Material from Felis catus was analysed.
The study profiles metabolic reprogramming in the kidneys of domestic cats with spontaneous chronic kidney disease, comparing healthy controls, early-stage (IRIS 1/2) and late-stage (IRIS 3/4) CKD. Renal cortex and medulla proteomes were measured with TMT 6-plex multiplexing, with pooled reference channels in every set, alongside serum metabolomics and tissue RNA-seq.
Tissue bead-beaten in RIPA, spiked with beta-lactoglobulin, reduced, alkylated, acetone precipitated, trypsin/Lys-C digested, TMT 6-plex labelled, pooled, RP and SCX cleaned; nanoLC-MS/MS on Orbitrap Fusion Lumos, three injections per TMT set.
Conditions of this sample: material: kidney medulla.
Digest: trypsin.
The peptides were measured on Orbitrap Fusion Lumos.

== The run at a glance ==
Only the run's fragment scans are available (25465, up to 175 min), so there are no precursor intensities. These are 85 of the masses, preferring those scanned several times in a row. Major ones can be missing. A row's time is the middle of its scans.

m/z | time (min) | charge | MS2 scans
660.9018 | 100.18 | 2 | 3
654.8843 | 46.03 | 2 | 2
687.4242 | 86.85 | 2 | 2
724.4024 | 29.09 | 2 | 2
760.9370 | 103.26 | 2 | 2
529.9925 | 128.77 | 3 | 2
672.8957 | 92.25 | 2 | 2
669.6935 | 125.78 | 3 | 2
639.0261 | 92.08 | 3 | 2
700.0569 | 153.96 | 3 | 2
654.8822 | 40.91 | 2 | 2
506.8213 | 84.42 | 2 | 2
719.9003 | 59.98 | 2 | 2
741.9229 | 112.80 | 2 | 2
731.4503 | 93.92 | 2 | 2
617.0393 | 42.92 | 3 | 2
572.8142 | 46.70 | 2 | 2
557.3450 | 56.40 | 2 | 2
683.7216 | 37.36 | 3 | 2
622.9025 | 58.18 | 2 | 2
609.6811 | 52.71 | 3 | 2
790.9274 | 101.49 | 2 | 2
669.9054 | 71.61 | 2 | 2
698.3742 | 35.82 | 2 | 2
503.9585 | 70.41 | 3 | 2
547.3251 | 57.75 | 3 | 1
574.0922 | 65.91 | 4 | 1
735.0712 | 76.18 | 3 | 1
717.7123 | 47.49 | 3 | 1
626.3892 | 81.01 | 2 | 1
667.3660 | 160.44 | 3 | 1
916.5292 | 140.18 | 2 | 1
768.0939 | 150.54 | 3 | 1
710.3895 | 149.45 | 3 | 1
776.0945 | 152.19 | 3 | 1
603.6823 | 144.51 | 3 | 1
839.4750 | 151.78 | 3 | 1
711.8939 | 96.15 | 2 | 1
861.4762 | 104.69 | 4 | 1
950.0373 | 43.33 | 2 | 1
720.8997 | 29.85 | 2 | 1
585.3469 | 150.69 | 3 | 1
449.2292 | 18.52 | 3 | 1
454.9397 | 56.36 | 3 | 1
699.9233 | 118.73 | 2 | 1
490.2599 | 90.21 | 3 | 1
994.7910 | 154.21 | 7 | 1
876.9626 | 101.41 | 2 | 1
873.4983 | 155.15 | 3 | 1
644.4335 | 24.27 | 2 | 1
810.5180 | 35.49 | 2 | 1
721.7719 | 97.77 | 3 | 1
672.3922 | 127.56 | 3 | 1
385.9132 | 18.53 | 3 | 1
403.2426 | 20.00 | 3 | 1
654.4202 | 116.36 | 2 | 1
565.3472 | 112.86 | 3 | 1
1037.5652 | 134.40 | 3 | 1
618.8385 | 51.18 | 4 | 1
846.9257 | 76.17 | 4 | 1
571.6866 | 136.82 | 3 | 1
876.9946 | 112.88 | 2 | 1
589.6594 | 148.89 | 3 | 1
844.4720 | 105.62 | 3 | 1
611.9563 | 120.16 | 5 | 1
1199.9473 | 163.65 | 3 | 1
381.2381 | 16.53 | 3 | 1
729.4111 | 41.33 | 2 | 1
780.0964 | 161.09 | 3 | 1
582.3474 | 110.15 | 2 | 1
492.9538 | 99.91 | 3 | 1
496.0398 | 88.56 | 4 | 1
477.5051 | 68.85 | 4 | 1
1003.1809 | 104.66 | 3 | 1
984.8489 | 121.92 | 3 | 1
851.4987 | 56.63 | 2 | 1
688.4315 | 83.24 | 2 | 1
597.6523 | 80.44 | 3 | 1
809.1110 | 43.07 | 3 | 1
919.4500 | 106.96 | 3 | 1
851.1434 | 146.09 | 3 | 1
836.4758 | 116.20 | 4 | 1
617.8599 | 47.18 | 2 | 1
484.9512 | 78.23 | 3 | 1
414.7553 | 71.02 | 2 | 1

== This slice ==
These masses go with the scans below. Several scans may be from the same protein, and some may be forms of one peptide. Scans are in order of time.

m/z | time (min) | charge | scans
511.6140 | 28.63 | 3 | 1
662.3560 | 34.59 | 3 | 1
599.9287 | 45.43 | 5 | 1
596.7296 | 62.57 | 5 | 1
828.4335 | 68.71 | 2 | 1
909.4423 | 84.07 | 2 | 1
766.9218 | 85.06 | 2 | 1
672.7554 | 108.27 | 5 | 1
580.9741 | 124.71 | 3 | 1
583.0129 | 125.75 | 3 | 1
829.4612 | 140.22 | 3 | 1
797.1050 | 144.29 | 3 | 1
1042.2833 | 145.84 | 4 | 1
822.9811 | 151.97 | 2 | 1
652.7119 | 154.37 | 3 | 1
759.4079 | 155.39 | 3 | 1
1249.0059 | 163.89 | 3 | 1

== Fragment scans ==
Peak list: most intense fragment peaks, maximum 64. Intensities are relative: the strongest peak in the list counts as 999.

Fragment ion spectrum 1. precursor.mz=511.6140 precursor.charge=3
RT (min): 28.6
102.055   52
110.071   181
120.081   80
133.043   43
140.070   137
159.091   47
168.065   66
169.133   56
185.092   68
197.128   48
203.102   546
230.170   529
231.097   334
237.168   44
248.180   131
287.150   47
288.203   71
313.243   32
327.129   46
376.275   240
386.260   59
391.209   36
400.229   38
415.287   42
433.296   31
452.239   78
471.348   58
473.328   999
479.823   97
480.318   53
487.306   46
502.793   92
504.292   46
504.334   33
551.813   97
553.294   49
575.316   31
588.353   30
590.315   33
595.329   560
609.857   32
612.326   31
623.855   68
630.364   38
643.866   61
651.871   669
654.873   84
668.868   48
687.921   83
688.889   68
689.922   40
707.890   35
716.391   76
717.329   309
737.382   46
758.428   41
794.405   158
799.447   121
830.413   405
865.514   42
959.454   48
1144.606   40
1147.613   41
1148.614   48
Top hit: [TMT6plex]-TC[Carbamidomethyl]VFGHEPK[TMT6plex]
Assignment confidence: confident
Also possible: n/a
Source protein: Adenosine 3'-phospho 5'-phosphosulfate transporter 1 (SLC35B2, A0ABI7Y231)
Ions assigned:
m/z 102.055: immonium E
m/z 110.071: immonium H
m/z 120.081: immonium F
m/z 133.043: immonium C(cam)
m/z 230.170: tag ion
m/z 237.168: y2++
m/z 376.275: y1
m/z 473.328: y2
m/z 590.315: b3
m/z 737.382: b4
m/z 794.405: b5

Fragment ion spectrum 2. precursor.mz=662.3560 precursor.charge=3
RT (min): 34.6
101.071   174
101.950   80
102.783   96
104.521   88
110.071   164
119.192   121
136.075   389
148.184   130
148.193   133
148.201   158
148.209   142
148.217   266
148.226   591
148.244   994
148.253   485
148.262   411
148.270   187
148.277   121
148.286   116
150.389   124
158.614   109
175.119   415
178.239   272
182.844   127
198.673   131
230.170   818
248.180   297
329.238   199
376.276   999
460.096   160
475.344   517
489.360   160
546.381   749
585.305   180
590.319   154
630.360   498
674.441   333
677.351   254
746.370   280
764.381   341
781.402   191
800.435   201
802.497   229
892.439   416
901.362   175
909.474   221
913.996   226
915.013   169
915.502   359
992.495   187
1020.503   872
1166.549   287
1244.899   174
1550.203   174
Top hit: [TMT6plex]-VC[Carbamidomethyl]TSSQQYQQAVK[TMT6plex]
Assignment confidence: confident
Also possible: n/a
Source protein: Periplakin (PPL, A0ABI7WEE3)
Ions assigned:
m/z 101.071: immonium Q
m/z 136.075: immonium Y
m/z 230.170: tag ion
m/z 329.238: b1
m/z 376.276: y1
m/z 475.344: y2
m/z 546.381: y3
m/z 590.319: b3
m/z 674.441: y4
m/z 677.351: b4
m/z 746.370: b5-H2O
m/z 764.381: b5
m/z 802.497: y5
m/z 892.439: b6
m/z 1020.503: b7

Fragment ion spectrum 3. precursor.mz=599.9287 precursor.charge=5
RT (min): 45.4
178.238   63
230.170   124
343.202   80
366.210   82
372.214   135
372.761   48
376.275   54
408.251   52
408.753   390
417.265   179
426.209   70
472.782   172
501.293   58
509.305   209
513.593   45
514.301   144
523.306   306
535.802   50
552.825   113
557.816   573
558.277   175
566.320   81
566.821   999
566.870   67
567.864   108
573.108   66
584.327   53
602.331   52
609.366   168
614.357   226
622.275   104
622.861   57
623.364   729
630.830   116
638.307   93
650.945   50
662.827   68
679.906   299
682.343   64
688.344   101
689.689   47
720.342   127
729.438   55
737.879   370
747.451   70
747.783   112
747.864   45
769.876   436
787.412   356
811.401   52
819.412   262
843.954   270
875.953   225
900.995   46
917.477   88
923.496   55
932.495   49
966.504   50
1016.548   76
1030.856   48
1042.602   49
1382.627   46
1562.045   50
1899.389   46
Top hit: [TMT6plex]-K[TMT6plex]GGDQTSLLVVDK[TMT6plex]ETDHM[Oxidation]YR
Assignment confidence: confident
Also possible: n/a
Source protein: PDZ domain-containing protein (PDZK1, A0ABI7ZKX1)
Ions assigned:
m/z 230.170: tag ion
m/z 408.753: b4++
m/z 472.782: b5++
m/z 514.301: b6-H2O++
m/z 523.306: b6++
m/z 557.816: b7-H2O++
m/z 558.277: y4-CH4SO
m/z 566.821: b7++
m/z 584.327: internal DK[TMT6plex]E-H2O
m/z 602.331: internal DK[TMT6plex]E
m/z 614.357: b8-H2O++
m/z 622.275: y4
m/z 623.364: b8++
m/z 630.830: y8-CH4SO++
m/z 662.827: y8++
m/z 679.906: b9++
m/z 688.344: y9-CH4SO++
m/z 720.342: y9++
m/z 729.438: b10++
m/z 737.879: y10-CH4SO++
m/z 769.876: y10++
m/z 787.412: y11-CH4SO++
m/z 819.412: y11++
m/z 843.954: y12-CH4SO++
m/z 875.953: y12++
m/z 923.496: y13-H2O++
m/z 932.495: y13++

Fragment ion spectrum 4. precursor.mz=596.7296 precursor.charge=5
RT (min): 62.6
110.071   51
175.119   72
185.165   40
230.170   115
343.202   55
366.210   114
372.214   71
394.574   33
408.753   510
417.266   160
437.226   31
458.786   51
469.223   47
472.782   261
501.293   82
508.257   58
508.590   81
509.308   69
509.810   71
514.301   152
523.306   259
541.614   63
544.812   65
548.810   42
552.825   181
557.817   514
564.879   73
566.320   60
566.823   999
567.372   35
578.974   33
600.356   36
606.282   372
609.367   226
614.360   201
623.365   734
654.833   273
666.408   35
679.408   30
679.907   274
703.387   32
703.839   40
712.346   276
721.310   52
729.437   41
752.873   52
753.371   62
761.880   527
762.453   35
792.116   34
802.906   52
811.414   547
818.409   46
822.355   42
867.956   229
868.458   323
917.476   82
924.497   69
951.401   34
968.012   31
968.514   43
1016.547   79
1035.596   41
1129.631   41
Against scan 3, this peptide measures about 16.00 Da lighter. The peaks in common include scan 3's b4++, b5++, b6++, b7++, b8++, b9++ and b10++. Shifted by that mass, divided by the ion's charge: scan 3's y4 to 606.282, y8++ to 654.833, y9++ to 712.346, y10++ to 761.880, y11++ to 811.414.
Top hit: [TMT6plex]-K[TMT6plex]GGDQTSLLVVDK[TMT6plex]ETDHMYR
Assignment confidence: confident
Also possible: n/a
Source protein: PDZ domain-containing protein (PDZK1, A0ABI7ZKX1)
Ions assigned:
m/z 110.071: immonium H
m/z 175.119: y1
m/z 230.170: tag ion
m/z 408.753: b4++
m/z 469.223: y3
m/z 472.782: b5++
m/z 508.257: y10+++
m/z 508.590: y10+++ M+1
m/z 514.301: b6-H2O++
m/z 523.306: b6++
m/z 557.817: b7-H2O++
m/z 566.823: b7++
m/z 578.974: y12+++
m/z 606.282: y4
m/z 614.360: b8-H2O++
m/z 623.365: b8++
m/z 654.833: y8++
m/z 679.907: b9++
m/z 703.387: internal DK[TMT6plex]ET
m/z 703.839: y9-NH3++
m/z 712.346: y9++
m/z 721.310: y5
m/z 729.437: b10++
m/z 752.873: y10-H2O++
m/z 753.371: y10-NH3++
m/z 761.880: y10++
m/z 792.116: b16+++
m/z 802.906: y11-NH3++
m/z 811.414: y11++
m/z 822.355: y6
m/z 867.956: y12++
m/z 868.458: y12++ M+1
m/z 924.497: y13++
m/z 951.401: y7
m/z 968.012: y14++
m/z 968.514: y14++ M+1

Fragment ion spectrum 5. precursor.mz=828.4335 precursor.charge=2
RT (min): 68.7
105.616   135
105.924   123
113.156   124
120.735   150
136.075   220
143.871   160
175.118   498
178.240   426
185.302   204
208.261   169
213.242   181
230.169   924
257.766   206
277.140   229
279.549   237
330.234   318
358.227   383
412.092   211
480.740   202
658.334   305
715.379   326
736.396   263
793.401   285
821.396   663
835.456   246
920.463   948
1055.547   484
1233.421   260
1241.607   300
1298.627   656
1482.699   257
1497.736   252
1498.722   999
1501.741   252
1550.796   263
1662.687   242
Top hit: [TMT6plex]-QGGEGYVPTSYLR
Assignment confidence: confident
Also possible: n/a
Source protein: Thyroid hormone receptor interactor 10 (TRIP10, A0ABI8ASS8)
Ions assigned:
m/z 136.075: immonium Y
m/z 175.118: y1
m/z 230.169: tag ion
m/z 330.234: a1
m/z 358.227: b1
m/z 658.334: b5
m/z 736.396: y6
m/z 793.401: a6
m/z 821.396: b6
m/z 835.456: y7
m/z 920.463: b7
m/z 1055.547: y9
m/z 1241.607: y11
m/z 1298.627: y12

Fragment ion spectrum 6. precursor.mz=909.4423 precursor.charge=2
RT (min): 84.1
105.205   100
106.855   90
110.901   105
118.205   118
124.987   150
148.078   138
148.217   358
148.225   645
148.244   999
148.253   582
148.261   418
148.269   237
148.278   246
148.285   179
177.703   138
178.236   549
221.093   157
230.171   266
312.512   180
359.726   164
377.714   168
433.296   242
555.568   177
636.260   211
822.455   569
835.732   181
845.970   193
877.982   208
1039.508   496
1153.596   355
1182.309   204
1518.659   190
Top hit: [TMT6plex]-C[Carbamidomethyl]QFGGM[Oxidation]LNGSLEIF
Assignment confidence: tentative
Also possible: n/a
Source protein: Sulfatase N-terminal domain-containing protein (ARSG, A0ABI7WZR4), if the peptide is right
Ions assigned:
m/z 230.171: tag ion
m/z 1039.508: b7

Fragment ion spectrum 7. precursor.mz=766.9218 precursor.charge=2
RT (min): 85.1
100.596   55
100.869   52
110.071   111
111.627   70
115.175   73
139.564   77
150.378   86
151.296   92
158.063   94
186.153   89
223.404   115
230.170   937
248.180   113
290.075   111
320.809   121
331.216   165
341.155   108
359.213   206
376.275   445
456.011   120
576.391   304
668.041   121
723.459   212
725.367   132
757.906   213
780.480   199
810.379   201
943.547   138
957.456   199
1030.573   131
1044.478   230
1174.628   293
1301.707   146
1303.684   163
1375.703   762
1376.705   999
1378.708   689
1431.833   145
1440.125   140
Top hit: [TMT6plex]-EGSSYGFSLK[TMT6plex]
Assignment confidence: confident
Also possible: n/a
Source protein: PDZ domain-containing protein (PDZK1, A0ABI7ZKX1)
Ions assigned:
m/z 230.170: tag ion
m/z 331.216: a1
m/z 359.213: b1
m/z 376.275: y1
m/z 576.391: y3
m/z 723.459: y4
m/z 757.906: precursor-H2O++
m/z 780.480: y5
m/z 810.379: b6
m/z 943.547: y6
m/z 957.456: b7
m/z 1030.573: y7
m/z 1044.478: b8
m/z 1174.628: y9

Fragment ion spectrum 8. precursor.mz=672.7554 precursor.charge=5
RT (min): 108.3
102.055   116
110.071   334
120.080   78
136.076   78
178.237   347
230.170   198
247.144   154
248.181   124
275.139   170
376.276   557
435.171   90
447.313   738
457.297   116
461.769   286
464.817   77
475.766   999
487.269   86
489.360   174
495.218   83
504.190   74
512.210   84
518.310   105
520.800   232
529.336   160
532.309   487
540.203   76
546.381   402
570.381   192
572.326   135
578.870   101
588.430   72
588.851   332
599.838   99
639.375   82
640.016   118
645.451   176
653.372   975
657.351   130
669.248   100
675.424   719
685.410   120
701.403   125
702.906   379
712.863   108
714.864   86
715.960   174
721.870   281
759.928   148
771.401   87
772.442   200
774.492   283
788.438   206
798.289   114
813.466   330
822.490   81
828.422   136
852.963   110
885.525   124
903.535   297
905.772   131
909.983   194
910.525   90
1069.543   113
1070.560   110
Top hit: [TMT6plex]-AGVLAGDHLIEVNGENVEDASHEEVVAK[TMT6plex]
Assignment confidence: confident
Also possible: n/a
Source protein: PDZ domain-containing protein (PDZK1, A0ABI7ZKX1)
Ions assigned:
m/z 102.055: immonium E
m/z 110.071: immonium H
m/z 230.170: tag ion
m/z 376.276: y1
m/z 447.313: y2
m/z 457.297: b3
m/z 475.766: b8++
m/z 495.218: internal HEEV
m/z 520.800: y7++
m/z 532.309: b9++
m/z 546.381: y3
m/z 570.381: b4
m/z 588.851: b10++
m/z 599.838: y9++
m/z 645.451: y4
m/z 653.372: b11++
m/z 657.351: y10++
m/z 702.906: b12++
m/z 712.863: y11-H2O++
m/z 721.870: y11++
m/z 759.928: b13++
m/z 771.401: y12++
m/z 774.492: y5
m/z 788.438: b14++
m/z 813.466: b7
m/z 828.422: y13++
m/z 852.963: b15++
m/z 885.525: y6-H2O
m/z 903.535: y6
m/z 905.772: b24+++
m/z 909.983: b16++

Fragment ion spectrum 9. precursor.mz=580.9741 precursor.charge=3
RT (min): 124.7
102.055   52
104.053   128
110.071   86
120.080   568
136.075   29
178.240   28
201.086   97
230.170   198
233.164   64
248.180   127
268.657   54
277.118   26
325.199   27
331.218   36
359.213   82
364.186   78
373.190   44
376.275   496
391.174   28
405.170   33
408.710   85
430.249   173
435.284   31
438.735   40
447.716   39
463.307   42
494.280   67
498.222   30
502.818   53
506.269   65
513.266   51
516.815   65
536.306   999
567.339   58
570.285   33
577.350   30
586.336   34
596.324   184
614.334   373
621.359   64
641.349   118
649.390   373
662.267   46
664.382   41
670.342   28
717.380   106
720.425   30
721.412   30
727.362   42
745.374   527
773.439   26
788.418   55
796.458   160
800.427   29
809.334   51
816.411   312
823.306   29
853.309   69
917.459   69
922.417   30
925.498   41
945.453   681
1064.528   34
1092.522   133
Top hit: [TMT6plex]-EAPSMAEFLC[Carbamidomethyl]K[TMT6plex]
Assignment confidence: confident
Also possible: n/a
Source protein: Phospholipid/glycerol acyltransferase domain-containing protein (AGPAT5, A0ABI7VVJ4)
Ions assigned:
m/z 102.055: immonium E
m/z 104.053: immonium M
m/z 120.080: immonium F
m/z 201.086: internal AE
m/z 230.170: tag ion
m/z 268.657: y2++
m/z 277.118: internal EF
m/z 325.199: y3++
m/z 331.218: a1
m/z 359.213: b1
m/z 376.275: y1
m/z 430.249: b2
m/z 536.306: y2
m/z 586.336: a4
m/z 596.324: b4-H2O
m/z 614.334: b4
m/z 649.390: y3
m/z 717.380: a5
m/z 727.362: b5-H2O
m/z 745.374: b5
m/z 788.418: a6
m/z 796.458: y4
m/z 816.411: b6
m/z 917.459: a7
m/z 925.498: y5
m/z 945.453: b7
m/z 1064.528: a8
m/z 1092.522: b8

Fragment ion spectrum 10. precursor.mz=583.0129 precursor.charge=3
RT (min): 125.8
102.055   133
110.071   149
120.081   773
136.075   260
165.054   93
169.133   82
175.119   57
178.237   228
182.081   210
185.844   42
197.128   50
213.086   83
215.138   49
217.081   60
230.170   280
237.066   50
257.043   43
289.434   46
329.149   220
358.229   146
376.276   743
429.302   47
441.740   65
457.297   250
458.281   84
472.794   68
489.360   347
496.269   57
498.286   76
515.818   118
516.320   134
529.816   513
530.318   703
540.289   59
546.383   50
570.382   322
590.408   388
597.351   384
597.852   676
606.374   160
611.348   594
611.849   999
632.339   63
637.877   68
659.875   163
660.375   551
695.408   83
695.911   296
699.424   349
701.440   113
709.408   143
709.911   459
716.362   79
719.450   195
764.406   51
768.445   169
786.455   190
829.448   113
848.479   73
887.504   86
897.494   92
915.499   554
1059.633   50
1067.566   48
Top hit: [TMT6plex]-QVLESELETLK[TMT6plex]
Assignment confidence: confident
Also possible: n/a
Source protein: Periplakin (PPL, A0ABI7WEE3)
Ions assigned:
m/z 102.055: immonium E
m/z 230.170: tag ion
m/z 358.229: b1
m/z 376.276: y1
m/z 429.302: a2
m/z 457.297: b2
m/z 489.360: y2
m/z 570.382: b3
m/z 590.408: y3
m/z 695.408: y10++
m/z 699.424: b4
m/z 701.440: y4-H2O
m/z 719.450: y4
m/z 768.445: b5-H2O
m/z 786.455: b5
m/z 887.504: a6
m/z 897.494: b6-H2O
m/z 915.499: b6

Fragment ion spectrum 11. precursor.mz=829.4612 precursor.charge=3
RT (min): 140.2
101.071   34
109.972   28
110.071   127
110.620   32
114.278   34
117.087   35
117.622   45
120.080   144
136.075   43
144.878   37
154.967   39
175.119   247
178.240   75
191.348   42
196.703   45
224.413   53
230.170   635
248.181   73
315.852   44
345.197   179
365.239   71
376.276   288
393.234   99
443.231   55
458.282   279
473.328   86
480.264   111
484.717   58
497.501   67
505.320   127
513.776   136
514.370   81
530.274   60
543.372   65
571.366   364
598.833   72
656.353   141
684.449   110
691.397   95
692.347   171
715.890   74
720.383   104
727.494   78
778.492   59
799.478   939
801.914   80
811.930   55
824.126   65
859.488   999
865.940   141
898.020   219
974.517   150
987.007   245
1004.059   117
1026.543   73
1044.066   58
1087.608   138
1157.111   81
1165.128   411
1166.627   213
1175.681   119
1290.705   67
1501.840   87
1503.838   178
Top hit: [TMT6plex]-YSPDFK[TMT6plex]DQYQIELLLR
Assignment confidence: confident
Also possible: n/a
Source protein: Periplakin (PPL, A0ABI7WEE3)
Ions assigned:
m/z 101.071: immonium Q
m/z 120.080: immonium F
m/z 136.075: immonium Y
m/z 175.119: y1
m/z 230.170: tag ion
m/z 365.239: a1
m/z 393.234: b1
m/z 480.264: b2
m/z 514.370: y4
m/z 598.833: b6++
m/z 656.353: b7++
m/z 692.347: b4
m/z 720.383: b8++
m/z 801.914: b9++
m/z 865.940: b10++
m/z 898.020: y12++
m/z 987.007: b12++
m/z 1004.059: y14++
m/z 1175.681: y9
m/z 1290.705: y10

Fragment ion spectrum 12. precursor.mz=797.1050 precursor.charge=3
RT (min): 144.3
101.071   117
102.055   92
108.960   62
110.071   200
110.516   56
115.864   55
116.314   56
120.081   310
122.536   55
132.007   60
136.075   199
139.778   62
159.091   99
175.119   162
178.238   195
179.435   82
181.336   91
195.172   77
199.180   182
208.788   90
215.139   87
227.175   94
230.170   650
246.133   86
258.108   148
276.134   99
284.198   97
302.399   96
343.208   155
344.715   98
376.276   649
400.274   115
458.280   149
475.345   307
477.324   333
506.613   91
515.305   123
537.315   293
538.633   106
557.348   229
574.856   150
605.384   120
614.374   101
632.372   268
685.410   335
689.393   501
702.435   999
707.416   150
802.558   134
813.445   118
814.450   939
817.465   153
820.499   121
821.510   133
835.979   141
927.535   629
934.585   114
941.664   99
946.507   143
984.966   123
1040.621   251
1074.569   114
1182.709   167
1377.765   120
Top hit: [TMT6plex]-EVVQEILQFQEDPQTK[TMT6plex]
Assignment confidence: confident
Also possible: n/a
Source protein: Periplakin (PPL, A0ABI7WEE3)
Ions assigned:
m/z 101.071: immonium Q
m/z 102.055: immonium E
m/z 120.081: immonium F
m/z 199.180: internal IL-CO
m/z 227.175: internal IL
m/z 230.170: tag ion
m/z 258.108: internal QE
m/z 276.134: internal QF
m/z 343.208: y4-NH3++
m/z 376.276: y1
m/z 458.280: b2
m/z 477.324: y2
m/z 557.348: b3
m/z 605.384: y3
m/z 685.410: b4
m/z 702.435: y4
m/z 814.450: b5
m/z 817.465: y5
m/z 927.535: b6
m/z 946.507: y6
m/z 1040.621: b7
m/z 1074.569: y7

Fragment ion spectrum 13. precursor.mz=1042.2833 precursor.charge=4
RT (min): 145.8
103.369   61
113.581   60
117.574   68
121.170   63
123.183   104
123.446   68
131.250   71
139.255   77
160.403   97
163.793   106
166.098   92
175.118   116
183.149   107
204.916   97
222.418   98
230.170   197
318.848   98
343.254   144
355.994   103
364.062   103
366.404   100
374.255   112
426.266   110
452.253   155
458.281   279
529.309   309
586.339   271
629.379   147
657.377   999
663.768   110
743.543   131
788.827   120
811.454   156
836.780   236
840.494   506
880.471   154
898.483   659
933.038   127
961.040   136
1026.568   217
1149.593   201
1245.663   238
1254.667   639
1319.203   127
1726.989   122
Top hit: [TMT6plex]-LDQAPGSPSSC[Carbamidomethyl]SLEPLMDMGHTLEWK[TMT6plex]PLTPASVR
Assignment confidence: fairly confident
Also possible: n/a
Source protein: Endoglin (ENG, A0ABI8ALR9)
Ions assigned:
m/z 175.118: y1
m/z 230.170: tag ion
m/z 343.254: b1
m/z 458.281: b2
m/z 529.309: y5
m/z 586.339: b3
m/z 629.379: a4
m/z 657.377: b4
m/z 811.454: b6
m/z 836.780: y20+++
m/z 840.494: y8
m/z 880.471: b7-H2O
m/z 898.483: b7
m/z 961.040: y15++
m/z 1026.568: y16++
m/z 1149.593: y18++
m/z 1245.663: y20-H2O++
m/z 1254.667: y20++

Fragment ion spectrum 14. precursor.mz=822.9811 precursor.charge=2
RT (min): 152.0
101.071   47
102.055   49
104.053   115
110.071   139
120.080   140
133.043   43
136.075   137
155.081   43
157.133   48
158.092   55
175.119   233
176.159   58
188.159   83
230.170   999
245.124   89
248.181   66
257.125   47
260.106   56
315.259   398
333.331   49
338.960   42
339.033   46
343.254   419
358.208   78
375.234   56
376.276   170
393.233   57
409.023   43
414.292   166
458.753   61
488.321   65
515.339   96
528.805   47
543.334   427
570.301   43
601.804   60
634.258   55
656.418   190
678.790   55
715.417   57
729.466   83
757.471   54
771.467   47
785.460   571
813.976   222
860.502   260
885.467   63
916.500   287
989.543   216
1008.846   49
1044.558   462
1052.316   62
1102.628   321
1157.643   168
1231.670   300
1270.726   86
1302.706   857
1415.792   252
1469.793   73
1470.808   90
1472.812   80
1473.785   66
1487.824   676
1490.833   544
Top hit: [TMT6plex]-IAELEMQLLLSR
Assignment confidence: confident
Also possible: n/a
Source protein: Cytochrome P450 family 27 subfamily A member 1 (CYP27A1, A0ABI7YWZ8)
Ions assigned:
m/z 101.071: immonium Q
m/z 102.055: immonium E
m/z 104.053: immonium M
m/z 158.092: y1-NH3
m/z 175.119: y1
m/z 230.170: tag ion
m/z 245.124: y2-NH3
m/z 260.106: internal MQ
m/z 315.259: a1
m/z 343.254: b1
m/z 358.208: y3-NH3
m/z 375.234: y3
m/z 414.292: b2
m/z 488.321: y4
m/z 515.339: a3
m/z 543.334: b3
m/z 656.418: b4
m/z 729.466: y6
m/z 757.471: a5
m/z 785.460: b5
m/z 813.976: precursor-H2O++
m/z 860.502: y7
m/z 916.500: b6
m/z 989.543: y8
m/z 1044.558: b7
m/z 1102.628: y9
m/z 1157.643: b8
m/z 1231.670: y10
m/z 1270.726: b9
m/z 1302.706: y11

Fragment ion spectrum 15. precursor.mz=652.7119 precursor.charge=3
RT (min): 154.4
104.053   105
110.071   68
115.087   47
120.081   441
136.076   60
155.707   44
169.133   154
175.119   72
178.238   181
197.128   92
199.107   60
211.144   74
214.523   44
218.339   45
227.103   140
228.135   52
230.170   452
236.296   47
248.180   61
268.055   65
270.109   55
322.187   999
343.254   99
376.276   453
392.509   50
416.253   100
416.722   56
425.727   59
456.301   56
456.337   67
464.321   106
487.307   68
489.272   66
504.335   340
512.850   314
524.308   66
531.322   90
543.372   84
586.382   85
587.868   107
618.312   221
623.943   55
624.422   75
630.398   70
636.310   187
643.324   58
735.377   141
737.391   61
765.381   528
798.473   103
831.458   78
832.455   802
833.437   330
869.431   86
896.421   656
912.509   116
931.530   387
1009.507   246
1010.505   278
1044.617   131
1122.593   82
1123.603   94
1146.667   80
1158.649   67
Top hit: [TMT6plex]-LLSSSDVLNFFQK[TMT6plex]
Assignment confidence: confident
Also possible: n/a
Source protein: Kynurenine 3-monooxygenase (KMO, A0ABI7WF44)
Ions assigned:
m/z 120.081: immonium F
m/z 230.170: tag ion
m/z 343.254: b1
m/z 376.276: y1
m/z 456.337: b2
m/z 487.307: y2-NH3
m/z 504.335: y2
m/z 543.372: b3
m/z 630.398: b4
m/z 798.473: y4
m/z 832.455: b6
m/z 912.509: y5
m/z 931.530: b7
m/z 1044.617: b8
m/z 1158.649: b9

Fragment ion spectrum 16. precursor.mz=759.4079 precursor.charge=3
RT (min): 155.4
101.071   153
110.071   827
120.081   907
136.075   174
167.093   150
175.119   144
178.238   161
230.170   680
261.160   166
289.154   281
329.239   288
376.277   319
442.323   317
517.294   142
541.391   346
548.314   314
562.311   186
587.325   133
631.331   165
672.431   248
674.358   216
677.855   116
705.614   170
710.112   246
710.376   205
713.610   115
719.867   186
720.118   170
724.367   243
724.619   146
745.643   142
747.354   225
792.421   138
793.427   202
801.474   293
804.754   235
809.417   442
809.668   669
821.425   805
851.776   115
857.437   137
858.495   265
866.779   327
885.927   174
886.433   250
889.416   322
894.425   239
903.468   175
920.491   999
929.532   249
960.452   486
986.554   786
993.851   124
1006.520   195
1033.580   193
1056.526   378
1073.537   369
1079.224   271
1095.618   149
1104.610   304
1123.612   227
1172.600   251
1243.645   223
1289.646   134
Top hit: [TMT6plex]-IEDSFVIAVLAEETHAFR
Assignment confidence: confident
Also possible: n/a
Source protein: Microsomal triglyceride transfer protein large subunit (MTTP, A0ABI7ZNJ9)
Ions assigned:
m/z 110.071: immonium H
m/z 120.081: immonium F
m/z 175.119: y1
m/z 230.170: tag ion
m/z 587.325: b3
m/z 631.331: y5
m/z 674.358: b4
m/z 793.427: y14-NH3++
m/z 821.425: b5
m/z 889.416: y7
m/z 920.491: b6
m/z 960.452: y8
m/z 1033.580: b7
m/z 1073.537: y9
m/z 1104.610: b8
m/z 1172.600: y10
m/z 1243.645: y11

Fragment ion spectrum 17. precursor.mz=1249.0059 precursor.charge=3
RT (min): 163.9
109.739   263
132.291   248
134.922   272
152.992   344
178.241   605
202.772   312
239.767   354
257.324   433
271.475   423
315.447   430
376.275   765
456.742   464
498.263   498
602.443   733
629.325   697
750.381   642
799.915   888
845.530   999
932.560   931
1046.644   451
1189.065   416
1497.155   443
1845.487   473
Top hit: [TMT6plex]-ATFPEHTIMAGNVVTGEMVEELILSGADIIK[TMT6plex] selected as M+1
Assignment confidence: fairly confident
Also possible: n/a
Source protein: GMP reductase (GMPR, A0ABI7Z306)
Ions assigned:
m/z 376.275: y1
m/z 456.742: b6++
m/z 498.263: b7-H2O++
m/z 602.443: y3
m/z 629.325: b9++
m/z 750.381: b12++
m/z 799.915: b13++
m/z 845.530: y6
m/z 932.560: y7

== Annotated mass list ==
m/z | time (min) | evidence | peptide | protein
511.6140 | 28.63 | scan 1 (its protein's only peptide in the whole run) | [TMT6plex]-TC[Carbamidomethyl]VFGHEPK[TMT6plex] | SLC35B2 (rests on one peptide)
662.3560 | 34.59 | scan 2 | [TMT6plex]-VC[Carbamidomethyl]TSSQQYQQAVK[TMT6plex] | PPL
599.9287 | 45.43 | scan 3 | [TMT6plex]-K[TMT6plex]GGDQTSLLVVDK[TMT6plex]ETDHM[Oxidation]YR | PDZK1
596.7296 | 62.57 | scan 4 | [TMT6plex]-K[TMT6plex]GGDQTSLLVVDK[TMT6plex]ETDHMYR | PDZK1
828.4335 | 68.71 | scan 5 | [TMT6plex]-QGGEGYVPTSYLR | TRIP10
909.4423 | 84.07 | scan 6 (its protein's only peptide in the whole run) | [TMT6plex]-C[Carbamidomethyl]QFGGM[Oxidation]LNGSLEIF (uncertain) | ARSG, if the peptide is right (rests on one peptide)
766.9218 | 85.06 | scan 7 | [TMT6plex]-EGSSYGFSLK[TMT6plex] | PDZK1
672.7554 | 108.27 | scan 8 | [TMT6plex]-AGVLAGDHLIEVNGENVEDASHEEVVAK[TMT6plex] | PDZK1
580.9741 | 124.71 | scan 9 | [TMT6plex]-EAPSMAEFLC[Carbamidomethyl]K[TMT6plex] | AGPAT5
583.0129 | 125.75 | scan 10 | [TMT6plex]-QVLESELETLK[TMT6plex] | PPL
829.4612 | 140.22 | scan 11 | [TMT6plex]-YSPDFK[TMT6plex]DQYQIELLLR | PPL
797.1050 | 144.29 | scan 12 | [TMT6plex]-EVVQEILQFQEDPQTK[TMT6plex] | PPL
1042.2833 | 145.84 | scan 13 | [TMT6plex]-LDQAPGSPSSC[Carbamidomethyl]SLEPLMDMGHTLEWK[TMT6plex]PLTPASVR | ENG
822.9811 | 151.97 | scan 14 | [TMT6plex]-IAELEMQLLLSR | CYP27A1
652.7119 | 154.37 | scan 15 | [TMT6plex]-LLSSSDVLNFFQK[TMT6plex] | KMO
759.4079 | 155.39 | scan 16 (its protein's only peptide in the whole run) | [TMT6plex]-IEDSFVIAVLAEETHAFR | MTTP (rests on one peptide)
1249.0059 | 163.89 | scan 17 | [TMT6plex]-ATFPEHTIMAGNVVTGEMVEELILSGADIIK[TMT6plex] selected as M+1 | GMPR

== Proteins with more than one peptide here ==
- Scans 2, 10, 11 and 12: 4 peptides of Periplakin (PPL, A0ABI7WEE3). These scans cover residues 362-377, 802-814, 1303-1318 and 1487-1497 of its 1769 residues.
- Scans 3, 4, 7 and 8: 3 peptides of PDZ domain-containing protein (PDZK1, A0ABI7ZKX1). These scans cover residues 216-225, 247-274 and 385-404 of its 592 residues.